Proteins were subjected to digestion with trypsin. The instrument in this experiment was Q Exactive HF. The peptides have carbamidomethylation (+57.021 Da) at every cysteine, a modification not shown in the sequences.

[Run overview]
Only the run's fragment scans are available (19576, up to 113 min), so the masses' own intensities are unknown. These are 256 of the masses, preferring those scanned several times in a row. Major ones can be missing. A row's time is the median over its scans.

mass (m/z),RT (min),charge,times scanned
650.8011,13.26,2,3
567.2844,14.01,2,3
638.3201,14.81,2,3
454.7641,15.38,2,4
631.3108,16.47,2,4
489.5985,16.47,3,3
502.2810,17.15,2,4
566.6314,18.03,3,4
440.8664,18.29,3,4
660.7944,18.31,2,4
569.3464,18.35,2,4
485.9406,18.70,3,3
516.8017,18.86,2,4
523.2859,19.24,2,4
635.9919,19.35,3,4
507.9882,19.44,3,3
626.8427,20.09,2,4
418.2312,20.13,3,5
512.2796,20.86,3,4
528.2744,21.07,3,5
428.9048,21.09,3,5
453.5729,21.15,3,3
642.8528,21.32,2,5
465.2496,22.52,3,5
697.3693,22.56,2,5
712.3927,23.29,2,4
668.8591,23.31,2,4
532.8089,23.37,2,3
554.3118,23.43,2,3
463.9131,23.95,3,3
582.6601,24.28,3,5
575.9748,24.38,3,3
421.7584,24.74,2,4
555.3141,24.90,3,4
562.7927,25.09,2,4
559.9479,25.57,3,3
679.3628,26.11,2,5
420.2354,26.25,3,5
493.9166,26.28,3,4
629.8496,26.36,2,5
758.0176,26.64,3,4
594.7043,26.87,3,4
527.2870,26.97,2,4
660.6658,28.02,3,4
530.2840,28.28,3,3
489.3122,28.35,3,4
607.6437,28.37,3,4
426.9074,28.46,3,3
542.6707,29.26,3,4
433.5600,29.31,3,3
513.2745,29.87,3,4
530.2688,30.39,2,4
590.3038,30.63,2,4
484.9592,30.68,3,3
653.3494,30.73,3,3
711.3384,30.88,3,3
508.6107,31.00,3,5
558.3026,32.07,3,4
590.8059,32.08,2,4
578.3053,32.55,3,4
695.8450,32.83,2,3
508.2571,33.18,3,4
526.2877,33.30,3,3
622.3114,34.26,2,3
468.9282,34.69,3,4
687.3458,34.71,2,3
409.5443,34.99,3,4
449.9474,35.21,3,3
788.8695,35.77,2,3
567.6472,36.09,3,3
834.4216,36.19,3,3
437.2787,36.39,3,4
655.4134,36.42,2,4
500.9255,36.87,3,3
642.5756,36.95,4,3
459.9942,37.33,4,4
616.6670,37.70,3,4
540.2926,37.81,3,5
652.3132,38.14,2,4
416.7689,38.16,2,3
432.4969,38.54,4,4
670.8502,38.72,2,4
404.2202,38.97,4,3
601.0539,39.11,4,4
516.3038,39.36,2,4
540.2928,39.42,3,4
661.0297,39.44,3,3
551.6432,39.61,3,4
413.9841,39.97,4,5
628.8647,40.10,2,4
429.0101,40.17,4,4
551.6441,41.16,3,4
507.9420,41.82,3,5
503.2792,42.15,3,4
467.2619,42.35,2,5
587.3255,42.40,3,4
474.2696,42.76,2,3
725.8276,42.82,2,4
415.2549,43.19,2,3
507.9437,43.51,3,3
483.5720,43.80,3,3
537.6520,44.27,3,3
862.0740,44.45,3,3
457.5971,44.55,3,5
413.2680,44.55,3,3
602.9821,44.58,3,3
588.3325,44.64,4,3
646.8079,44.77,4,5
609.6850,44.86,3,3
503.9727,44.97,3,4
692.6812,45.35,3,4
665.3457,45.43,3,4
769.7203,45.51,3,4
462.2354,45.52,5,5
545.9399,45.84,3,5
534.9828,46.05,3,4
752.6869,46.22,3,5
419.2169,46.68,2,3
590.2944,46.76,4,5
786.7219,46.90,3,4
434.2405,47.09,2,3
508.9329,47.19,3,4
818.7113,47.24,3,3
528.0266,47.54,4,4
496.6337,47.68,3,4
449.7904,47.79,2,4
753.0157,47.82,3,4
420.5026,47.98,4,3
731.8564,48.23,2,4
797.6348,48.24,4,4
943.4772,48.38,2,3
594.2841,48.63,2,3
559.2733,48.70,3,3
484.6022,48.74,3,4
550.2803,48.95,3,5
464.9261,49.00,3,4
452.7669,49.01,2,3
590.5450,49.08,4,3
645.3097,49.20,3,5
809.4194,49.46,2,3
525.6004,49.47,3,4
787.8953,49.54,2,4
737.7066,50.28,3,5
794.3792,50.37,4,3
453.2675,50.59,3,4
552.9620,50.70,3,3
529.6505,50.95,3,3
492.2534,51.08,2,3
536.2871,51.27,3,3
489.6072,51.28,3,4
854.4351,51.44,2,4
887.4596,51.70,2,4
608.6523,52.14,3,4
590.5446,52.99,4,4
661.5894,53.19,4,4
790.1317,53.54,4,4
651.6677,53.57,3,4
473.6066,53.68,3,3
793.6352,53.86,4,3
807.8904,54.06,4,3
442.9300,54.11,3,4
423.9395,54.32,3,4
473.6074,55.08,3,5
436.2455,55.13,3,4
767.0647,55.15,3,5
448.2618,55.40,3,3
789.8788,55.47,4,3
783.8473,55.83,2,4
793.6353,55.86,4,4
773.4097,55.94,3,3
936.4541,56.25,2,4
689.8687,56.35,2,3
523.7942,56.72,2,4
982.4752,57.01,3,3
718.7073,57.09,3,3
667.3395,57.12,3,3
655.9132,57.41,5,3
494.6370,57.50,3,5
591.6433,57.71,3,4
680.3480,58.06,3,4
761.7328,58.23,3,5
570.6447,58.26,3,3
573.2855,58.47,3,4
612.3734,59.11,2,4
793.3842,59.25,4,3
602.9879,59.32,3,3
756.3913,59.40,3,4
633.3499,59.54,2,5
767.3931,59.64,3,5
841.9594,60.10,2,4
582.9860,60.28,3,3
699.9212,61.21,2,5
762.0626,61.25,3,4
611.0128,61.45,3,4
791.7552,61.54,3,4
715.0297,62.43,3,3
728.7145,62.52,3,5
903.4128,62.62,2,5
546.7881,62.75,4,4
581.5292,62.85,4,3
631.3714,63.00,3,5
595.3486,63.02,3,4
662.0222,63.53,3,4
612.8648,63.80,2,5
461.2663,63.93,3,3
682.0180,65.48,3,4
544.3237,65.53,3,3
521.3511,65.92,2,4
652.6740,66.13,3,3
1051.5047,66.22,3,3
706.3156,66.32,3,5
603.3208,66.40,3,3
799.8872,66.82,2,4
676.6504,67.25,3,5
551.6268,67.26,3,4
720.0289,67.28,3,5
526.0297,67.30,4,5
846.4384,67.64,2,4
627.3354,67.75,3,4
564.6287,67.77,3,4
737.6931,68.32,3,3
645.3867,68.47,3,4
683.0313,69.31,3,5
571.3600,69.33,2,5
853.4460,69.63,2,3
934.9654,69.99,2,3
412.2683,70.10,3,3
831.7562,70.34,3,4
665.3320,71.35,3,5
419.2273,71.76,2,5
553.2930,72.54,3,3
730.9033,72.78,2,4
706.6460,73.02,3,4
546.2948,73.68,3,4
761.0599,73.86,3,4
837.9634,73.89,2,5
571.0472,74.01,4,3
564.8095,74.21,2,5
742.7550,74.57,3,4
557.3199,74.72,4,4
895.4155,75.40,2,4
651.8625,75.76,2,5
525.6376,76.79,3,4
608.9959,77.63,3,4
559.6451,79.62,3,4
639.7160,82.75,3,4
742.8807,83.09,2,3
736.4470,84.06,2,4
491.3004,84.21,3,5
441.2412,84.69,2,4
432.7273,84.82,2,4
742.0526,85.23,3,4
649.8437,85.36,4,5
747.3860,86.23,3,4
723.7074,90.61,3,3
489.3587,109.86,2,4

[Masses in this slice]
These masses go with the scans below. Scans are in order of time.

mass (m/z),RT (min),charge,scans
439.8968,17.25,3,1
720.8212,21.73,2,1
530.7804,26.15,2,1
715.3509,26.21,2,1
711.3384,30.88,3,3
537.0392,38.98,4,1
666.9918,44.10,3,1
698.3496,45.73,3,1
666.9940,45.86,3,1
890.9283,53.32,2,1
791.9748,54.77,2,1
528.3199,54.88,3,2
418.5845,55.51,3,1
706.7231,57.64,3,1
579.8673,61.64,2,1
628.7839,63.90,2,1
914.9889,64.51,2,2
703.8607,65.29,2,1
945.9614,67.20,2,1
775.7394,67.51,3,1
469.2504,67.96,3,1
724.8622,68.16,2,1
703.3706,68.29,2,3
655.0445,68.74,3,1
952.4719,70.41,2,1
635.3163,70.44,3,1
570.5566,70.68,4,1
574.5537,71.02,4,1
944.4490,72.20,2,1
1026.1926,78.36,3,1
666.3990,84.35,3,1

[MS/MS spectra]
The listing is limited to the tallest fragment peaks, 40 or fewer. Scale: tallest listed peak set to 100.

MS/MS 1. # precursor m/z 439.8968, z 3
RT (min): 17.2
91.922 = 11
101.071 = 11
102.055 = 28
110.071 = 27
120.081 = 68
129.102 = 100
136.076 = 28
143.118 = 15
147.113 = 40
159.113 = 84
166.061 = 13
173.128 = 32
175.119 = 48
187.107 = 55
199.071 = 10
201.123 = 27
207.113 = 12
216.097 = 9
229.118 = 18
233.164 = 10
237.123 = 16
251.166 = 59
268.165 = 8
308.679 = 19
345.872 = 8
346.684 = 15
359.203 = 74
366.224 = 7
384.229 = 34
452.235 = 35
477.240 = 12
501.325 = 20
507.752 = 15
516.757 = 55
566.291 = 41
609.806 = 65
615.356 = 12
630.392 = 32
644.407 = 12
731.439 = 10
Possible identities:
1) VSVEADTN(deam)GLRR [0.99]
Peak annotations:
175.119,y1
501.325,y4
251.166,y4++
308.679,y5++
359.203,y6++
452.235,y8++
516.757,y9++
566.291,y10++
609.806,y11++
187.107,b2
507.752,y9-H2O++
268.165,b3-H2O
159.113,a2
201.123,VE-CO internal
229.118,VE internal
102.055,E immonium

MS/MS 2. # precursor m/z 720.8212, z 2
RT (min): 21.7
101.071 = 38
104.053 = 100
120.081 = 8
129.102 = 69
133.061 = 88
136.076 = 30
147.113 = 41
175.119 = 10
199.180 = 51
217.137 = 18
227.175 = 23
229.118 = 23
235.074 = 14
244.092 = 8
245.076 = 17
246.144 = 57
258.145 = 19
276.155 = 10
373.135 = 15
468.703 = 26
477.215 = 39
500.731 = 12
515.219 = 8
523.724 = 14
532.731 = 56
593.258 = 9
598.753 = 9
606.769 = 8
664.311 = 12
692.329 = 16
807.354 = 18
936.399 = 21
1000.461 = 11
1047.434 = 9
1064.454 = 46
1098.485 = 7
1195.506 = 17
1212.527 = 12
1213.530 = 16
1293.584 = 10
Possible identities:
1) M(ox)STKEVDEQMIN [0.50]
2) M(ox)STKEVDEQMLN [0.50]
I/L variants: identical fragment masses.
Peak annotations (best match):
133.061,y1
246.144,y2
235.074,b2
593.258,b5
692.329,b6
807.354,b7
936.399,b8
468.703,b8++
1064.454,b9
532.731,b9++
1195.506,b10
229.118,y2-NH3
1000.461,b9-CH4SO
1047.434,b9-NH3
523.724,b9-H2O++
245.076,DE internal
258.145,KE internal
373.135,DEQ internal
101.071,Q immonium
104.053,M immonium

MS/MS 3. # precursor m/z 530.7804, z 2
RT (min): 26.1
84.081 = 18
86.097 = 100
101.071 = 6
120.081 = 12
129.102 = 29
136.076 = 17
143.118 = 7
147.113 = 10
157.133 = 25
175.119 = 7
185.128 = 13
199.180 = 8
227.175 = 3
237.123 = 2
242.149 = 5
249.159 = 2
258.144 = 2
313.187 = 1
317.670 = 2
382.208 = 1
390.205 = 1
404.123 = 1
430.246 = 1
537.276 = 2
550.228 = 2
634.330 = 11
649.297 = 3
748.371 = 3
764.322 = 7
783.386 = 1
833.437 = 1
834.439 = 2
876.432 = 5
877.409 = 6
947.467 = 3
Possible identities:
1) LAGANPFSQR [0.99]
Peak annotations:
175.119,y1
390.205,y3
537.276,y4
634.330,y5
317.670,y5++
748.371,y6
876.432,y8
947.467,y9
185.128,b2
242.149,b3
313.187,b4
157.133,a2
86.097,L/I immonium
101.071,Q immonium
120.081,F immonium

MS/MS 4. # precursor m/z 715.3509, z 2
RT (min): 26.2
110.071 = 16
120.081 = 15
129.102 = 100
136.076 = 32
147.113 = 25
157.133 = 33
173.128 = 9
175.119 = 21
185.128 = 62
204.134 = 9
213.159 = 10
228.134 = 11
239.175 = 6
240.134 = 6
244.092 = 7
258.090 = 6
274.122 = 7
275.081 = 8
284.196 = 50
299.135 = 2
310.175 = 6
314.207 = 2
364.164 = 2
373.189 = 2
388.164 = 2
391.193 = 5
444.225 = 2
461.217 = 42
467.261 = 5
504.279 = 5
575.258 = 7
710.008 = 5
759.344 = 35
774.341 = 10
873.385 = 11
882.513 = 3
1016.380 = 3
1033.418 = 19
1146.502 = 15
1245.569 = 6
Possible identities:
1) ALVLCNPSNPCGK [0.99]
Peak annotations:
147.113,y1
204.134,y2
364.164,y3
461.217,y4
575.258,y5
759.344,y7
873.385,y8
1033.418,y9
1146.502,y10
1245.569,y11
185.128,b2
284.196,b3
129.102,y1-H2O
157.133,a2
213.159,LV internal
258.090,PC internal
274.122,LC internal
275.081,CN internal
299.135,NPS internal
373.189,VLC internal
388.164,LCN internal

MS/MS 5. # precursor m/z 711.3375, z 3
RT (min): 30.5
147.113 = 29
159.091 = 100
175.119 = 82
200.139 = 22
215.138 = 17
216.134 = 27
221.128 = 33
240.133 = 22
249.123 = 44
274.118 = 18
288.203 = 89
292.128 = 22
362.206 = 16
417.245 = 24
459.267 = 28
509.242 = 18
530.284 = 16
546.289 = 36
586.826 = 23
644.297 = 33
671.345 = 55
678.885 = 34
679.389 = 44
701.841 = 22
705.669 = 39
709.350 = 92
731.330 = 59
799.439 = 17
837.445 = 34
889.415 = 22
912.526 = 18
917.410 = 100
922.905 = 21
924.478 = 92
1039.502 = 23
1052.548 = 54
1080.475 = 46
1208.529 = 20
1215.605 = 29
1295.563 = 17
Possible identities:
1) SRAEAESWYQSKYEELR [0.99]
Peak annotations:
175.119,y1
288.203,y2
417.245,y3
546.289,y4
709.350,y5
837.445,y6
924.478,y7
1215.605,y9
644.297,b6
731.330,b7
917.410,b8
1080.475,b9
1208.529,b10
1295.563,b11
922.905,b15++
249.123,b5-H2O++
889.415,a8
705.669,parent-NH3+++
216.134,SK internal
274.118,SW internal
292.128,YQ internal
159.091,W immonium

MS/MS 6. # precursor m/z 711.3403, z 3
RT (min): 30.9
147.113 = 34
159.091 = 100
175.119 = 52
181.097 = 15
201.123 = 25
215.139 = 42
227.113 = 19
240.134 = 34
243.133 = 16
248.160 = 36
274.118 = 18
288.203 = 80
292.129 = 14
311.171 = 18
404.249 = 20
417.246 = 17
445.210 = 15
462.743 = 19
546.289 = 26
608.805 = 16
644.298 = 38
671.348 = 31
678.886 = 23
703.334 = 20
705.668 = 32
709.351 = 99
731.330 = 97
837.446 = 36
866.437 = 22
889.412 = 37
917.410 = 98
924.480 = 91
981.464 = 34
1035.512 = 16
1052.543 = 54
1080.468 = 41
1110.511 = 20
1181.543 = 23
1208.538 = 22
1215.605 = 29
The same precursor as scan 5 and at about the same time. Shared peaks include scan 5's y1, y2, y3, y4, y5, y6, y7 and y9.
Possible identities:
1) SRAEAESWYQSKYEELR [0.99]
Peak annotations:
175.119,y1
288.203,y2
417.246,y3
546.289,y4
709.351,y5
837.446,y6
924.480,y7
462.743,y7++
1052.543,y8
1215.605,y9
644.298,b6
731.330,b7
917.410,b8
1080.468,b9
1208.538,b10
1035.512,y8-NH3
227.113,b2-NH3
703.334,b12-H2O++
889.412,a8
705.668,parent-NH3+++
215.139,EL-CO internal
243.133,EL internal
274.118,SW internal
292.129,YQ internal
159.091,W immonium

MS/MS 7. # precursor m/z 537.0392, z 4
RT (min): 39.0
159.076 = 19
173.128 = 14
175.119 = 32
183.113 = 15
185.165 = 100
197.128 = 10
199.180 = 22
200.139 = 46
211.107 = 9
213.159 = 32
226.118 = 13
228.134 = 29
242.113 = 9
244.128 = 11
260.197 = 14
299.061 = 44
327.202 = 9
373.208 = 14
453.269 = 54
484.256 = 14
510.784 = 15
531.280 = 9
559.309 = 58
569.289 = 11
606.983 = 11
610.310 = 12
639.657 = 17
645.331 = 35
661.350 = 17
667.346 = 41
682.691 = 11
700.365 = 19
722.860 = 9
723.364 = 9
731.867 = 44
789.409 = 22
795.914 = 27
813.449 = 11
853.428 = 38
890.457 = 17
Possible identities:
1) VINLDKESEPDIYNAIRR [0.99]
Peak annotations:
175.119,y1
453.269,y7++
510.784,y8++
559.309,y9++
373.208,y9+++
667.346,y11++
731.867,y12++
795.914,y13++
853.428,y14++
569.289,y14+++
606.983,y15+++
682.691,y17+++
213.159,b2
327.202,b3
722.860,y12-H2O++
185.165,a2
200.139,IN-CO internal
228.134,IN internal
244.128,DK internal
723.364,y12-H2O++ M+1

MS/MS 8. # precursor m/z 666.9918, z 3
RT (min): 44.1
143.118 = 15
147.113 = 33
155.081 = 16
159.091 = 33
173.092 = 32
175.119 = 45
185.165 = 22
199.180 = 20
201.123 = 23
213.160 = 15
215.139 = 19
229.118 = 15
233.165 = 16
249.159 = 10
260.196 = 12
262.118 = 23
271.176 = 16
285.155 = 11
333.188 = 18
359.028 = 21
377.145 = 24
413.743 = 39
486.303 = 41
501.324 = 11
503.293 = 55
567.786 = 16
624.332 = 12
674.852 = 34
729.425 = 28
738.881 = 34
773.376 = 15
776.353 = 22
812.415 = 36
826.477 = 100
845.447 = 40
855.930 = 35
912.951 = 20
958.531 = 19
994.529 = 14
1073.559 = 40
Possible identities:
1) SSNSFQTLFENQN(deam)GRIR [0.80]
2) SSNSFQTLFEN(deam)QNGRIR [0.10]
3) SSNSFQTLFENQ(deam)NGRIR [0.05]
The doubt is over which residue is modified.
Peak annotations (best match):
175.119,y1
501.324,y4
567.786,y9++
624.332,y10++
674.852,y11++
738.881,y12++
812.415,y13++
855.930,y14++
912.951,y15++
271.176,y2-NH3

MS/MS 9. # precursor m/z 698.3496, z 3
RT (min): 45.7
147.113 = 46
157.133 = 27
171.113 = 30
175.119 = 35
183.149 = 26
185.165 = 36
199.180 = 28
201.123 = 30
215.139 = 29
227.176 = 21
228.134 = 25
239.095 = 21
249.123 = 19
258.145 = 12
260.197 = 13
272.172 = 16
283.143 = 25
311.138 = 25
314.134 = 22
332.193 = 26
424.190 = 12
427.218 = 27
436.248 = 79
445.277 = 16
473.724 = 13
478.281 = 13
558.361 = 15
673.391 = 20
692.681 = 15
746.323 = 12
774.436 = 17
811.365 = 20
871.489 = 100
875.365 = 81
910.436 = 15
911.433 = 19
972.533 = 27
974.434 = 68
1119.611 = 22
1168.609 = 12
Possible identities:
1) M(ox)NVRDNEVFTPTDLINAK [0.99]
Peak annotations:
147.113,y1
332.193,y3
445.277,y4
558.361,y5
673.391,y6
774.436,y7
871.489,y8
436.248,y8++
972.533,y9
1119.611,y10
746.323,b6
875.365,b7
974.434,b8
201.123,y2-NH3
811.365,b7-CH4SO
910.436,b8-CH4SO
199.180,LI-CO internal
227.176,LI internal
228.134,IN internal
249.123,FT internal
314.134,PTD internal
427.218,PTDL internal

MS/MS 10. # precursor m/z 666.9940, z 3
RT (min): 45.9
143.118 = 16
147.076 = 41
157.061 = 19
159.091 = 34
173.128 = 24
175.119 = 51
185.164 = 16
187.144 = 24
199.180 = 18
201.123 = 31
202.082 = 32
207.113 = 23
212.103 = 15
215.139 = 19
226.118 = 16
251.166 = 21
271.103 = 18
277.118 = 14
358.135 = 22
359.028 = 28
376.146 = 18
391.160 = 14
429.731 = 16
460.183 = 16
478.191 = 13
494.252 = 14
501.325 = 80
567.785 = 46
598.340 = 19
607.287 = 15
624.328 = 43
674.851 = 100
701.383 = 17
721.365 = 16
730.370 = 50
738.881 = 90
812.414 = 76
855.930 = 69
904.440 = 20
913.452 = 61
Possible identities:
1) SSNSFQTLFENQN(deam)GRIR [0.95]
Peak annotations:
175.119,y1
501.325,y4
251.166,y4++
429.731,y7++
494.252,y8++
567.785,y9++
624.328,y10++
674.851,y11++
738.881,y12++
812.414,y13++
855.930,y14++
376.146,b4
730.370,y12-NH3++
904.440,y15-NH3++
157.061,b2-H2O
271.103,b3-H2O
358.135,b4-H2O
147.076,a2
187.144,TL-CO internal
202.082,SN internal
215.139,TL internal
277.118,FE internal
391.160,FEN internal

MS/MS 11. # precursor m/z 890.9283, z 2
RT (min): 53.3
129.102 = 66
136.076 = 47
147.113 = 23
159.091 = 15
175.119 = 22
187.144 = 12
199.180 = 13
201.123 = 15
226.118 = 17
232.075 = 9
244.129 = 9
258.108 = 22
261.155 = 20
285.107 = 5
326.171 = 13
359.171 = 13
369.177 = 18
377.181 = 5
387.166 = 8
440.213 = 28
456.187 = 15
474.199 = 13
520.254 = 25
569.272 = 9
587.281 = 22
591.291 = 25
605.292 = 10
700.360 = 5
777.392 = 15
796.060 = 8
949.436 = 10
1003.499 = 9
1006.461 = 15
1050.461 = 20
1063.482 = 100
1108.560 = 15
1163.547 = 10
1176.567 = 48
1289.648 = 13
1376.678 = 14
Possible identities:
1) EGAFSLIGGGDSVACVNK [0.99]
Peak annotations:
147.113,y1
261.155,y2
520.254,y4
591.291,y5
777.392,y7
949.436,y9
1006.461,y10
1063.482,y11
1176.567,y12
1289.648,y13
1376.678,y14
258.108,b3
605.292,b6
129.102,y1-H2O
244.129,y2-NH3
387.166,b4-H2O
474.199,b5-H2O
587.281,b6-H2O
700.360,b7-H2O
201.123,SL internal
232.075,AC internal

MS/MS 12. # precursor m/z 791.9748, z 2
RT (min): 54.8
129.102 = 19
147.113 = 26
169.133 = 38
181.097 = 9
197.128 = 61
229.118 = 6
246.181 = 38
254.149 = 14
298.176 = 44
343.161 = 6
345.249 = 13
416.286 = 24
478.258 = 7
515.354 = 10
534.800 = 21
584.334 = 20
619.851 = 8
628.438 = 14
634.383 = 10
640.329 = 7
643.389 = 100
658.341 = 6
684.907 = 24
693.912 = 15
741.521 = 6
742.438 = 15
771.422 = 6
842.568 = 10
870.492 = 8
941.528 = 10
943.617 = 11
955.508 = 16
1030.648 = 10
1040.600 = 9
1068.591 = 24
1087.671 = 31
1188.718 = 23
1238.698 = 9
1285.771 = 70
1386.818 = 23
Possible identities:
1) VPTPTGSTTILVAVVK [0.99]
Peak annotations:
147.113,y1
246.181,y2
345.249,y3
416.286,y4
515.354,y5
628.438,y6
741.521,y7
842.568,y8
943.617,y9
1030.648,y10
1087.671,y11
1188.718,y12
1285.771,y13
643.389,y13++
1386.818,y14
693.912,y14++
742.438,y15++
197.128,b2
298.176,b3
640.329,b7
955.508,b10
1068.591,b11
1238.698,b13
129.102,y1-H2O
634.383,y13-H2O++
684.907,y14-H2O++
169.133,a2
1040.600,a11
343.161,PTGS internal

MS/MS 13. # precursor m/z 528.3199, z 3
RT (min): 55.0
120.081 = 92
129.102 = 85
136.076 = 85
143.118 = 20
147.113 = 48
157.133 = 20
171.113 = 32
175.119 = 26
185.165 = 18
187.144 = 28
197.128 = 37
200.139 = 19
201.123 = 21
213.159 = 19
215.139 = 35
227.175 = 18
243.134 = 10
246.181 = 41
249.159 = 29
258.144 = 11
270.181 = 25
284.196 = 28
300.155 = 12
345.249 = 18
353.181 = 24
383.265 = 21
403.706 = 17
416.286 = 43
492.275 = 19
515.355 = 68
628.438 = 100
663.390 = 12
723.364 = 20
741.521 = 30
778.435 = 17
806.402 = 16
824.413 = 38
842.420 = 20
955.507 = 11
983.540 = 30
The same neutral mass as scan 12, at another charge and at about the same time. Recurring here: that scan's b10, y1, y2, y3, y4, y5, y6 and y7.
Possible identities:
1) VPTPTGSTTILVAVVK [0.99]
Peak annotations:
147.113,y1
246.181,y2
345.249,y3
416.286,y4
515.355,y5
628.438,y6
741.521,y7
197.128,b2
842.420,b9
955.507,b10
129.102,y1-H2O
723.364,b8-H2O
824.413,b9-H2O
270.181,a3
284.196,LVA internal
300.155,TPT internal
383.265,LVAV internal

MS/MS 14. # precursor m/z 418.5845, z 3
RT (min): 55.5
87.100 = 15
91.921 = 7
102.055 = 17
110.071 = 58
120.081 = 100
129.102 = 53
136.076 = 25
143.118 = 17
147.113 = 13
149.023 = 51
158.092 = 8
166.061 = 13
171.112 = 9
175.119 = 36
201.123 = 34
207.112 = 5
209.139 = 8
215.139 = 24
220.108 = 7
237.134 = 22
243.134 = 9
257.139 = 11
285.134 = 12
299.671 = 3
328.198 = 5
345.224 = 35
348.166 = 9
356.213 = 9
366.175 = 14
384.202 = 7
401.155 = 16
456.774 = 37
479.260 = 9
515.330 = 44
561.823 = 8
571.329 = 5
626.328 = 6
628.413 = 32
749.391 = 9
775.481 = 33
Possible identities:
1) LEVHFLGIGIR [0.99]
Peak annotations:
175.119,y1
345.224,y3
515.330,y5
628.413,y6
775.481,y7
456.774,y8++
243.134,b2
479.260,b4
626.328,b5
158.092,y1-NH3
328.198,y3-NH3
561.823,y10-H2O++
215.139,a2
143.118,LG-CO internal
171.112,LG internal
209.139,VH-CO internal
237.134,VH internal
257.139,HF-CO internal
285.134,HF internal
348.166,EVH-H2O internal
366.175,EVH internal
384.202,VHF internal
102.055,E immonium
110.071,H immonium
120.081,F immonium

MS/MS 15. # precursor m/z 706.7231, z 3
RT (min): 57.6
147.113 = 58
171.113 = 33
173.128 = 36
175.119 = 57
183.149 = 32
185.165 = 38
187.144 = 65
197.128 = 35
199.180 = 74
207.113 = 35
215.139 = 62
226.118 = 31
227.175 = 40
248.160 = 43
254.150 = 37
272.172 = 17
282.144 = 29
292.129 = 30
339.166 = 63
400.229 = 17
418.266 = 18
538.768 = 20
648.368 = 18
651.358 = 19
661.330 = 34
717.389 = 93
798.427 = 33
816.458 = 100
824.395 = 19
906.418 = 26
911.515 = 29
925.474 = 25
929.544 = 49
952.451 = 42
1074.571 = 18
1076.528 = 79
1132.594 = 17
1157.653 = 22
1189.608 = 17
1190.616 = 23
Possible identities:
1) AVKEEFGSIDILVNNAGITK [0.90]
Peak annotations:
147.113,y1
248.160,y2
418.266,y4
717.389,y7
816.458,y8
929.544,y9
1157.653,y11
171.113,b2
1076.528,b10
538.768,b10++
1189.608,b11
292.129,FGS internal
1190.616,b11 M+1

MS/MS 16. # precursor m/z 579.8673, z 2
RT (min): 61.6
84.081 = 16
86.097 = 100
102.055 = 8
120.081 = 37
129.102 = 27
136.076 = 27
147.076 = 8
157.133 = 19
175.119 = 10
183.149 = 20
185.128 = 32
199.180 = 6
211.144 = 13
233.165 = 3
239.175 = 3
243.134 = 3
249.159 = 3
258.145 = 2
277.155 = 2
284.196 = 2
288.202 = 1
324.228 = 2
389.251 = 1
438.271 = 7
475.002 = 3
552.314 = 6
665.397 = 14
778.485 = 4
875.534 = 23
Possible identities:
1) ALVPIIYTIR [0.99]
Peak annotations:
175.119,y1
288.202,y2
389.251,y3
552.314,y4
665.397,y5
778.485,y6
875.534,y7
438.271,y7++
185.128,b2
284.196,b3
157.133,a2
183.149,PI-CO internal
211.144,PI internal
249.159,IY-CO internal
277.155,IY internal
324.228,PII internal
86.097,L/I immonium
136.076,Y immonium

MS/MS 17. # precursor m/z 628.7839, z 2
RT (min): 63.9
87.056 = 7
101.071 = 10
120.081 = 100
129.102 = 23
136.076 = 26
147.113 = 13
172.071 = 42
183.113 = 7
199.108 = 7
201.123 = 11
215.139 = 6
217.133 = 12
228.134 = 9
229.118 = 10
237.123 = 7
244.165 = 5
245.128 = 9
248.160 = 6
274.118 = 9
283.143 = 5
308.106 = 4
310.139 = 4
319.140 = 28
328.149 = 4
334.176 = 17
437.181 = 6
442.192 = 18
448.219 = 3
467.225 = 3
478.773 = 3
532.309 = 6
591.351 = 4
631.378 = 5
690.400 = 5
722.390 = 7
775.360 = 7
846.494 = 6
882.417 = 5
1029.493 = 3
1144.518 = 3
Possible identities:
1) GNFYPTENPFA [0.99]
Peak annotations:
237.123,y2
334.176,y3
448.219,y4
775.360,y7
172.071,b2
319.140,b3
199.108,PT internal
217.133,PF-CO internal
245.128,PF internal
310.139,PTE-H2O internal
328.149,PTE internal
442.192,PTEN internal
87.056,N immonium
120.081,F immonium
136.076,Y immonium

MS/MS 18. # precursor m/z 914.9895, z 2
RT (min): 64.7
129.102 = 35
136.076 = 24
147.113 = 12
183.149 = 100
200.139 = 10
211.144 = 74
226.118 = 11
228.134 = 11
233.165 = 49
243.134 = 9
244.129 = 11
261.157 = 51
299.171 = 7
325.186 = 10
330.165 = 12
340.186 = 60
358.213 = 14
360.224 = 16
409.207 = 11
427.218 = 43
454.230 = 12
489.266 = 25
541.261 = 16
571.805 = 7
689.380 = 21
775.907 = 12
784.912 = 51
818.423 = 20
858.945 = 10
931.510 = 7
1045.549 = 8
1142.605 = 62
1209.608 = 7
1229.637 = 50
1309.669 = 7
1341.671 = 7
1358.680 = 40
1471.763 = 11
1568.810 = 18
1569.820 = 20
Possible identities:
1) IFPIESPNIESIEVNK [0.99]
Peak annotations:
147.113,y1
360.224,y3
489.266,y4
689.380,y6
818.423,y7
931.510,y8
1045.549,y9
1142.605,y10
571.805,y10++
1229.637,y11
1358.680,y12
1471.763,y13
784.912,y14++
261.157,b2
358.213,b3
1568.810,b14
129.102,y1-H2O
244.129,y2-NH3
775.907,y14-H2O++
1209.608,b11-H2O
233.165,a2
183.149,PI-CO internal
200.139,NI-CO internal
211.144,PI internal
228.134,NI internal
243.134,IE internal
325.186,PNI internal
330.165,IES internal
340.186,PIE internal
427.218,PIES internal
454.230,PNIE internal
541.261,PNIES internal
1569.820,b14 M+1

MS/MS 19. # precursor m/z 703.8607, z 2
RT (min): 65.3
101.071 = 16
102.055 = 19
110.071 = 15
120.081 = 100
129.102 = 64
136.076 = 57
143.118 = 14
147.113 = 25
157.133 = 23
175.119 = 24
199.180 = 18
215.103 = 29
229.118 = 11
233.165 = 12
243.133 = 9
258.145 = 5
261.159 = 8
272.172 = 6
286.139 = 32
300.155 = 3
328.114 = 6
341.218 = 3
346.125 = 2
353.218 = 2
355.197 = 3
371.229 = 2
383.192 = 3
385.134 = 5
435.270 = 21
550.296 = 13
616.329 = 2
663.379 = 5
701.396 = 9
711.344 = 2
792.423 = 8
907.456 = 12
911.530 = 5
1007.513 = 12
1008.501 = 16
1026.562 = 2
Possible identities:
1) VDALTDEIN(deam)FLR [0.99]
Peak annotations:
175.119,y1
435.270,y3
550.296,y4
663.379,y5
792.423,y6
907.456,y7
1008.501,y8
215.103,b2
286.139,b3
258.145,a3
229.118,IN(deam) internal
233.165,FL-CO internal
243.133,EI internal
261.159,FL internal
300.155,DAL internal
328.114,TDE-H2O internal
346.125,TDE internal
102.055,E immonium
120.081,F immonium

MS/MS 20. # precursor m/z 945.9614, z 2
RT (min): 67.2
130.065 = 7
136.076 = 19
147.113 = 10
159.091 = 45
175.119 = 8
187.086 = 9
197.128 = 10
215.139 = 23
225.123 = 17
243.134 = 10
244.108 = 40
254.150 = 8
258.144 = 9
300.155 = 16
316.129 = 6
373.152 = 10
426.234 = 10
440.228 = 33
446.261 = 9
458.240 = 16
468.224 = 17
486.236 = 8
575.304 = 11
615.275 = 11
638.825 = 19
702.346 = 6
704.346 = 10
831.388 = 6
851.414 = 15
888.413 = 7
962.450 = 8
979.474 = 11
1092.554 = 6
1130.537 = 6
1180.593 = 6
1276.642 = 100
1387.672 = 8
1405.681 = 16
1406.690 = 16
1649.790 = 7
Possible identities:
1) ELGWEPSLQFEEGIEK [0.99]
Peak annotations:
147.113,y1
446.261,y4
575.304,y5
704.346,y6
851.414,y7
979.474,y8
1092.554,y9
1276.642,y11
638.825,y11++
1405.681,y12
243.134,b2
300.155,b3
486.236,b4
615.275,b5
258.144,y2-H2O
962.450,y8-NH3
1387.672,y12-H2O
225.123,b2-H2O
468.224,b4-H2O
215.139,a2
458.240,a4
244.108,GW internal
316.129,WE internal
373.152,GWE internal
426.234,PSLQ internal
702.346,PSLQFE internal
159.091,W immonium
1406.690,y12 M+1

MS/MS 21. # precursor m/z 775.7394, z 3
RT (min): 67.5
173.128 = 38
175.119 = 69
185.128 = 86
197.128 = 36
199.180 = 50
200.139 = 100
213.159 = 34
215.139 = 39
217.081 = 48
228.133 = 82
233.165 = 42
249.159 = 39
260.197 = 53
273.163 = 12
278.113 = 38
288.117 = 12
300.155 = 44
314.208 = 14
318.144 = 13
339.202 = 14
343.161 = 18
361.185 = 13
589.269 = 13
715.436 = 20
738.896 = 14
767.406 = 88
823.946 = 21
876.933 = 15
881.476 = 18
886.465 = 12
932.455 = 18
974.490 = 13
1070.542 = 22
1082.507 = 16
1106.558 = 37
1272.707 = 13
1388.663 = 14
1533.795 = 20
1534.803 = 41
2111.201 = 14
Possible identities:
1) IADTYNIGGFNEWKNIDIIK selected as M+1 [0.85]
Peak annotations:
260.197,y2
715.436,y6
1272.707,y10
738.896,y12++
1533.795,y13
767.406,y13++
823.946,y14++
1070.542,y18++
185.128,b2
300.155,b3
228.133,IGG internal
288.117,ADT internal
343.161,NID internal
1534.803,y13 M+1

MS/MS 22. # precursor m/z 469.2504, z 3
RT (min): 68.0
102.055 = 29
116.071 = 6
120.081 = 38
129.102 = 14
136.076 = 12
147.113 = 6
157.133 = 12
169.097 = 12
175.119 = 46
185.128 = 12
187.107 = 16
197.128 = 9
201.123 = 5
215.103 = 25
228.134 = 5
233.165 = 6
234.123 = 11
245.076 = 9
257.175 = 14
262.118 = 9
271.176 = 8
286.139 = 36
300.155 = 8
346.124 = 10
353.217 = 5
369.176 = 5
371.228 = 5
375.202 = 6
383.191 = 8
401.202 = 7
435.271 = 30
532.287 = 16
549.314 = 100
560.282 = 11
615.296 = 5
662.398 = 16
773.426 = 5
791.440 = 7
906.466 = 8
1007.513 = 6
Relative to scan 19, this peptide measures about 0.98 Da lighter. The peaks in common include scan 19's b2, b3, y1 and y3. Shifted by that mass: scan 19's y4 to 549.314, y5 to 662.398, y6 to 791.440, y7 to 906.466, y8 to 1007.513.
Possible identities:
1) VDALTDEINFLR [0.99]
Peak annotations:
175.119,y1
435.271,y3
549.314,y4
662.398,y5
791.440,y6
906.466,y7
1007.513,y8
215.103,b2
286.139,b3
615.296,b6
271.176,y2-NH3
532.287,y4-NH3
773.426,y6-H2O
187.107,a2
157.133,AL-CO internal
185.128,AL internal
228.134,IN internal
234.123,NF-CO internal
245.076,DE internal
262.118,NF internal
300.155,DAL internal
346.124,TDE internal
375.202,INF internal
401.202,DALT internal
102.055,E immonium
120.081,F immonium

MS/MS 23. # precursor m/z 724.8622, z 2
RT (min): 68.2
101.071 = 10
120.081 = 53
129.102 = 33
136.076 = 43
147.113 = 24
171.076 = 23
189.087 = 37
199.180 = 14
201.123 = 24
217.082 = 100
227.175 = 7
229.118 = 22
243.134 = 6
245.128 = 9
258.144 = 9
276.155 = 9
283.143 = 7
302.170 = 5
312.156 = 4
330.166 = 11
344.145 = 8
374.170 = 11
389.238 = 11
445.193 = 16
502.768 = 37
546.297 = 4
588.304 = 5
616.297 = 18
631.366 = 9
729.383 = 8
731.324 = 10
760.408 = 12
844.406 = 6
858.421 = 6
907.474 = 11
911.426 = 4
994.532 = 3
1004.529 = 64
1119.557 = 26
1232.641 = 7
Possible identities:
1) TDIDPFEEIIEK [0.99]
Peak annotations:
147.113,y1
276.155,y2
389.238,y3
631.366,y5
760.408,y6
907.474,y7
1004.529,y8
502.768,y8++
1119.557,y9
1232.641,y10
217.082,b2
330.166,b3
445.193,b4
129.102,y1-H2O
258.144,y2-H2O
312.156,b3-H2O
189.087,a2
302.170,a3
199.180,II-CO internal
201.123,DI-CO internal
227.175,II internal
229.118,DI internal
243.134,EI internal
245.128,PF internal
344.145,DID internal
374.170,PFE internal
616.297,PFEEI internal
729.383,PFEEII internal
120.081,F immonium

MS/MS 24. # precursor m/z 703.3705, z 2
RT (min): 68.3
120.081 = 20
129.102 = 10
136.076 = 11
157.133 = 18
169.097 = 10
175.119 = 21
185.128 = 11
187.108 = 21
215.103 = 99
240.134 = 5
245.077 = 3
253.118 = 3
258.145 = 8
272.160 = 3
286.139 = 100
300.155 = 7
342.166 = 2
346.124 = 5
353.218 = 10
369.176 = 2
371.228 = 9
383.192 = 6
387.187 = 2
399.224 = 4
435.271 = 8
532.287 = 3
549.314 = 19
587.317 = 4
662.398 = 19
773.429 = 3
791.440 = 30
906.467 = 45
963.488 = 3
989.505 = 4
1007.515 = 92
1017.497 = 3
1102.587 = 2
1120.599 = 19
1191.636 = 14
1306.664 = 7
Same neutral mass as scan 22, at another charge and at about the same time. Recurring here: scan 22's b3, y1, y3, y4, y5, y6, y7 and y8.
Possible identities:
1) VDALTDEINFLR [0.99]
Peak annotations:
175.119,y1
435.271,y3
549.314,y4
662.398,y5
791.440,y6
906.467,y7
1007.515,y8
1120.599,y9
1191.636,y10
1306.664,y11
215.103,b2
286.139,b3
399.224,b4
532.287,y4-NH3
773.429,y6-H2O
989.505,y8-H2O
1102.587,y9-H2O
587.317,y10-H2O++
187.108,a2
258.145,a3
371.228,a4
157.133,AL-CO internal
185.128,AL internal
245.077,DE internal
300.155,DAL internal
346.124,TDE internal
120.081,F immonium

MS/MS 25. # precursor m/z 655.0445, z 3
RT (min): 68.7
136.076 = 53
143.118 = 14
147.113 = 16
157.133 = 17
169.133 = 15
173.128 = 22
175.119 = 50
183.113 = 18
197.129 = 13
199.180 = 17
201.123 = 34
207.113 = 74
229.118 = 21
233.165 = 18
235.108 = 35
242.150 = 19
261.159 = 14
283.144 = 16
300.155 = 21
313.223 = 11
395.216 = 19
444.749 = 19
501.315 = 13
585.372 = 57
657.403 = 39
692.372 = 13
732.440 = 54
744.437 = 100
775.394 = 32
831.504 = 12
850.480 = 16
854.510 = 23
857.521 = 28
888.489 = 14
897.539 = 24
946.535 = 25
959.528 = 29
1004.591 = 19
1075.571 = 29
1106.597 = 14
Possible identities:
1) GPHTVLSPVAFLSGVNIVR [0.99]
Peak annotations:
175.119,y1
501.315,y4
657.403,y6
744.437,y7
857.521,y8
1004.591,y9
692.372,b7
395.216,b8++
888.489,b9
444.749,b9++
959.528,b10
1106.597,b11

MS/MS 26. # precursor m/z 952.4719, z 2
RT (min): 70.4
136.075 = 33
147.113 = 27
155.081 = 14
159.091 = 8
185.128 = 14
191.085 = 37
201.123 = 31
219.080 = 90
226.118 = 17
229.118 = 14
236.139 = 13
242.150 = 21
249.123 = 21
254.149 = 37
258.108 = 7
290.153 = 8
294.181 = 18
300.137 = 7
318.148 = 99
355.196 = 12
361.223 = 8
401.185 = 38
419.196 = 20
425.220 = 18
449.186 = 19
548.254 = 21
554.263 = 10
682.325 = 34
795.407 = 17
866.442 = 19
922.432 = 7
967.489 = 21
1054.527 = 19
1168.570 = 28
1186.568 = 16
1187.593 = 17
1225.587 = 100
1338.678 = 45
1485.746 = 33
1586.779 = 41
Possible identities:
1) MSVTFIGNSTAIQEMFK [0.85]
2) M(ox)AVTFIGNSTAIQEMFK [0.05]
The fragments do not clearly separate these candidates.
Peak annotations (best match):
147.113,y1
294.181,y2
425.220,y3
554.263,y4
682.325,y5
795.407,y6
866.442,y7
967.489,y8
1054.527,y9
1168.570,y10
1225.587,y11
1338.678,y12
1485.746,y13
1586.779,y14
219.080,b2
318.148,b3
419.196,b4
300.137,b3-H2O
401.185,b4-H2O
548.254,b5-H2O
191.085,a2
290.153,a3
185.128,AI internal
201.123,VT internal
242.150,IQ internal
249.123,TF internal
258.108,QE internal

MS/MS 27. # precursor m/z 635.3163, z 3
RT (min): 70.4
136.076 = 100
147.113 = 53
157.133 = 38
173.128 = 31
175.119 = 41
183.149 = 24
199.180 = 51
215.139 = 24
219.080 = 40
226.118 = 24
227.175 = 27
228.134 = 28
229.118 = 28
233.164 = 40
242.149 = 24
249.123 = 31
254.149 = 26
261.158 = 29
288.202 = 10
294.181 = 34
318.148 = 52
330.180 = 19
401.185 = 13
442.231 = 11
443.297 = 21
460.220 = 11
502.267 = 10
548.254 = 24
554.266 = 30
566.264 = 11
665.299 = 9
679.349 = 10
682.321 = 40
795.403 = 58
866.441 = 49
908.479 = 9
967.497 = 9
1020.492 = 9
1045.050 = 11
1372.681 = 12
Same neutral mass as scan 26, at another charge and at about the same time. The peaks in common include scan 26's b3, y1, y2, y4, y5, y6, y7 and y8.
Possible identities:
1) MSVTFIGNSTAIQEMFK [0.80]
2) M(ox)AVTFIGNSTAIQEMFK [0.10]
The fragments do not clearly separate these candidates.
Peak annotations (best match):
147.113,y1
294.181,y2
554.266,y4
682.321,y5
795.403,y6
866.441,y7
967.497,y8
219.080,b2
318.148,b3
566.264,b5
679.349,b6
665.299,y5-NH3
401.185,b4-H2O
548.254,b5-H2O
442.231,AIQE internal

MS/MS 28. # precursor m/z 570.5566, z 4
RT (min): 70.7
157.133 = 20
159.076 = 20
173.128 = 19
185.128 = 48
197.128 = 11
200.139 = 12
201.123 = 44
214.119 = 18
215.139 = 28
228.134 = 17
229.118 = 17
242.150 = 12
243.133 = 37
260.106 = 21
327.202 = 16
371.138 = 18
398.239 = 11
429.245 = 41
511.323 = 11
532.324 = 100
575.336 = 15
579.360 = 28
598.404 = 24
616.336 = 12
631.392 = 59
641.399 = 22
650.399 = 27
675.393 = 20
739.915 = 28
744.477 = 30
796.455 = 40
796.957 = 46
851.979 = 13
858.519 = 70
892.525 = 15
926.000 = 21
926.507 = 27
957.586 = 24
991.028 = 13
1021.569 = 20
Possible identities:
1) ADLEMQIESLKEELAYLRK [0.99]
Peak annotations:
579.360,y4
650.399,y5
892.525,y7
1021.569,y8
575.336,y9++
675.393,y11++
739.915,y12++
796.455,y13++
926.000,y15++
200.139,y3-NH3++
851.979,y14-NH3++
159.076,a2
796.957,y13++ M+1
926.507,y15++ M+1

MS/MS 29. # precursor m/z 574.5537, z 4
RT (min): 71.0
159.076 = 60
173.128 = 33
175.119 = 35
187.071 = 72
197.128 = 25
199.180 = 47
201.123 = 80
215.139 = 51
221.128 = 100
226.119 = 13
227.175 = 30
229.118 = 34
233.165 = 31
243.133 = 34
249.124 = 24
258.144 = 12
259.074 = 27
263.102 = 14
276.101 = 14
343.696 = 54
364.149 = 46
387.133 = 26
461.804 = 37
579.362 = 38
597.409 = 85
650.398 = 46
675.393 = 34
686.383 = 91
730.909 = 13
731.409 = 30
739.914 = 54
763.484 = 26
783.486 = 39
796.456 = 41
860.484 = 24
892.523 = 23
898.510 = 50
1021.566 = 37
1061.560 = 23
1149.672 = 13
Compared with scan 28, this peptide measures about 15.99 Da heavier. Shared peaks include scan 28's y4, y5, y7, y8, y11++, y12++ and y13++.
Possible identities:
1) ADLEM(ox)QIESLKEELAYLRK [0.99]
Peak annotations:
579.362,y4
650.398,y5
763.484,y6
892.523,y7
1021.566,y8
1149.672,y9
675.393,y11++
739.914,y12++
796.456,y13++
860.484,y14++
187.071,b2
730.909,y12-H2O++
159.076,a2

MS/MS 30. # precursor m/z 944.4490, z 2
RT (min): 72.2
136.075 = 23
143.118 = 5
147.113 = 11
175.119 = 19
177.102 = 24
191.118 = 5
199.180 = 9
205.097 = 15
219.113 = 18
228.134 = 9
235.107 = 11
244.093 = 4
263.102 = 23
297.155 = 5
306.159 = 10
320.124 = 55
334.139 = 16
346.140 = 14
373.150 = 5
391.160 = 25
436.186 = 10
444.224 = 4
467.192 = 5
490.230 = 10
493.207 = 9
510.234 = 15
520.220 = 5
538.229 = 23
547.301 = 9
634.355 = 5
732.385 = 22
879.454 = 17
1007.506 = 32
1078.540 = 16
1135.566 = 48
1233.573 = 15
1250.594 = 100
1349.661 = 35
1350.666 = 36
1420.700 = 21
Possible identities:
1) GFDFAVN(deam)GAGAFGQQIMR selected as M+1 [0.90]
Peak annotations:
175.119,y1
306.159,y2
547.301,y4
732.385,y6
879.454,y7
1007.506,y9
1078.540,y10
1135.566,y11
1250.594,y12
1349.661,y13
1420.700,y14
205.097,b2
320.124,b3
467.192,b4
538.229,b5
1233.573,y12-NH3
520.220,b5-H2O
177.102,a2
510.234,a5
191.118,FA-CO internal
219.113,FA internal
235.107,FD-CO internal
244.093,N(deam)GA internal
263.102,FD internal
334.139,DFA internal
1350.666,y13 M+1

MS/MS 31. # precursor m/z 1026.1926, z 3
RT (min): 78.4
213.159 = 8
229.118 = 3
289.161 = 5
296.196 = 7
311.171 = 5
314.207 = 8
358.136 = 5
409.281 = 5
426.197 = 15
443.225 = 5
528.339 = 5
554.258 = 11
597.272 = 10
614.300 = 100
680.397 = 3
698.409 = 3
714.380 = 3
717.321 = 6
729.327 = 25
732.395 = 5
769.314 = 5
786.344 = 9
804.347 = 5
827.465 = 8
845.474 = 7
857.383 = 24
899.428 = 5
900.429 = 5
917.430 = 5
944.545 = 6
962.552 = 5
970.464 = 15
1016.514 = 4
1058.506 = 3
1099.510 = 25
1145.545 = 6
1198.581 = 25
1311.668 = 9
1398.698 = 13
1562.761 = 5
Possible identities:
1) IVTLTSTFVPVNDQYSIVELQDPNNNR [0.99]
Peak annotations:
289.161,y2
614.300,y5
729.327,y6
857.383,y7
970.464,y8
1099.510,y9
1198.581,y10
1311.668,y11
1398.698,y12
213.159,b2
314.207,b3
528.339,b5
962.552,b9
597.272,y5-NH3
296.196,b3-H2O
409.281,b4-H2O
698.409,b7-H2O
845.474,b8-H2O
944.545,b9-H2O
229.118,VE internal
311.171,PVN internal
358.136,NDQ internal
426.197,PVND internal
554.258,PVNDQ internal
717.321,PVNDQY internal

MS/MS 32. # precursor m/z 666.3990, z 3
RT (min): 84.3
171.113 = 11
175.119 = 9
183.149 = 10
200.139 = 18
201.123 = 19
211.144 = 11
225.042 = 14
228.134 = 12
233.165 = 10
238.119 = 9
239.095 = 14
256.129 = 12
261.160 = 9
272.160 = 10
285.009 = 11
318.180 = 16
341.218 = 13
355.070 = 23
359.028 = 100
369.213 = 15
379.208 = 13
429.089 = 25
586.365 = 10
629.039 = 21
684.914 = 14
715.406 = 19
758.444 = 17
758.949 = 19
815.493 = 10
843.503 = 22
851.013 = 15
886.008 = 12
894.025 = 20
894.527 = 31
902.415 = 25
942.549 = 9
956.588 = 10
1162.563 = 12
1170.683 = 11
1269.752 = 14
Possible identities:
1) LPSALFVVDVLKEQIAVR [0.99]
Peak annotations:
175.119,y1
586.365,y5
715.406,y6
843.503,y7
956.588,y8
1170.683,y10
1269.752,y11
684.914,y12++
758.444,y13++
894.025,y16++
942.549,y17++
211.144,b2
369.213,b4
183.149,a2
341.218,a4
238.119,PSA-H2O internal
256.129,PSA internal
272.160,SAL internal
758.949,y13++ M+1
894.527,y16++ M+1

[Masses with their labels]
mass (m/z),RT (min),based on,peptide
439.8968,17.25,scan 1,VSVEADTN(deam)GLRR
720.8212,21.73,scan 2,M(ox)STKEVDEQMIN (I or L uncertain)
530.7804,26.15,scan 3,LAGANPFSQR
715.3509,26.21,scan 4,ALVLCNPSNPCGK
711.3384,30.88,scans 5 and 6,SRAEAESWYQSKYEELR
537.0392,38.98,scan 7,VINLDKESEPDIYNAIRR
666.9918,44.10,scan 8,SSNSFQTLFENQN(deam)GRIR (site uncertain)
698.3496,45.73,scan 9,M(ox)NVRDNEVFTPTDLINAK
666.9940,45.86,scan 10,SSNSFQTLFENQN(deam)GRIR
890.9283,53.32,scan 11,EGAFSLIGGGDSVACVNK
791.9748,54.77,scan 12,VPTPTGSTTILVAVVK
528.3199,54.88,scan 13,VPTPTGSTTILVAVVK
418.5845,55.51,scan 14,LEVHFLGIGIR
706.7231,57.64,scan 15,AVKEEFGSIDILVNNAGITK
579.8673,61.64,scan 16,ALVPIIYTIR
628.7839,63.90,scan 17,GNFYPTENPFA
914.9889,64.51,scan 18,IFPIESPNIESIEVNK
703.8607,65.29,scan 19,VDALTDEIN(deam)FLR
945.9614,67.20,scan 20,ELGWEPSLQFEEGIEK
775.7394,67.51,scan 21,IADTYNIGGFNEWKNIDIIK selected as M+1
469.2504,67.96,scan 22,VDALTDEINFLR
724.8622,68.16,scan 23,TDIDPFEEIIEK
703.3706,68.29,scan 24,VDALTDEINFLR
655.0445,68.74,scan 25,GPHTVLSPVAFLSGVNIVR
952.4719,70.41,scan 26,MSVTFIGNSTAIQEMFK
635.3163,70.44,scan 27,MSVTFIGNSTAIQEMFK (uncertain)
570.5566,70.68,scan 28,ADLEMQIESLKEELAYLRK
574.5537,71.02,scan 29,ADLEM(ox)QIESLKEELAYLRK
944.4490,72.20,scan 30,GFDFAVN(deam)GAGAFGQQIMR selected as M+1
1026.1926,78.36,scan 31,IVTLTSTFVPVNDQYSIVELQDPNNNR
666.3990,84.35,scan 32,LPSALFVVDVLKEQIAVR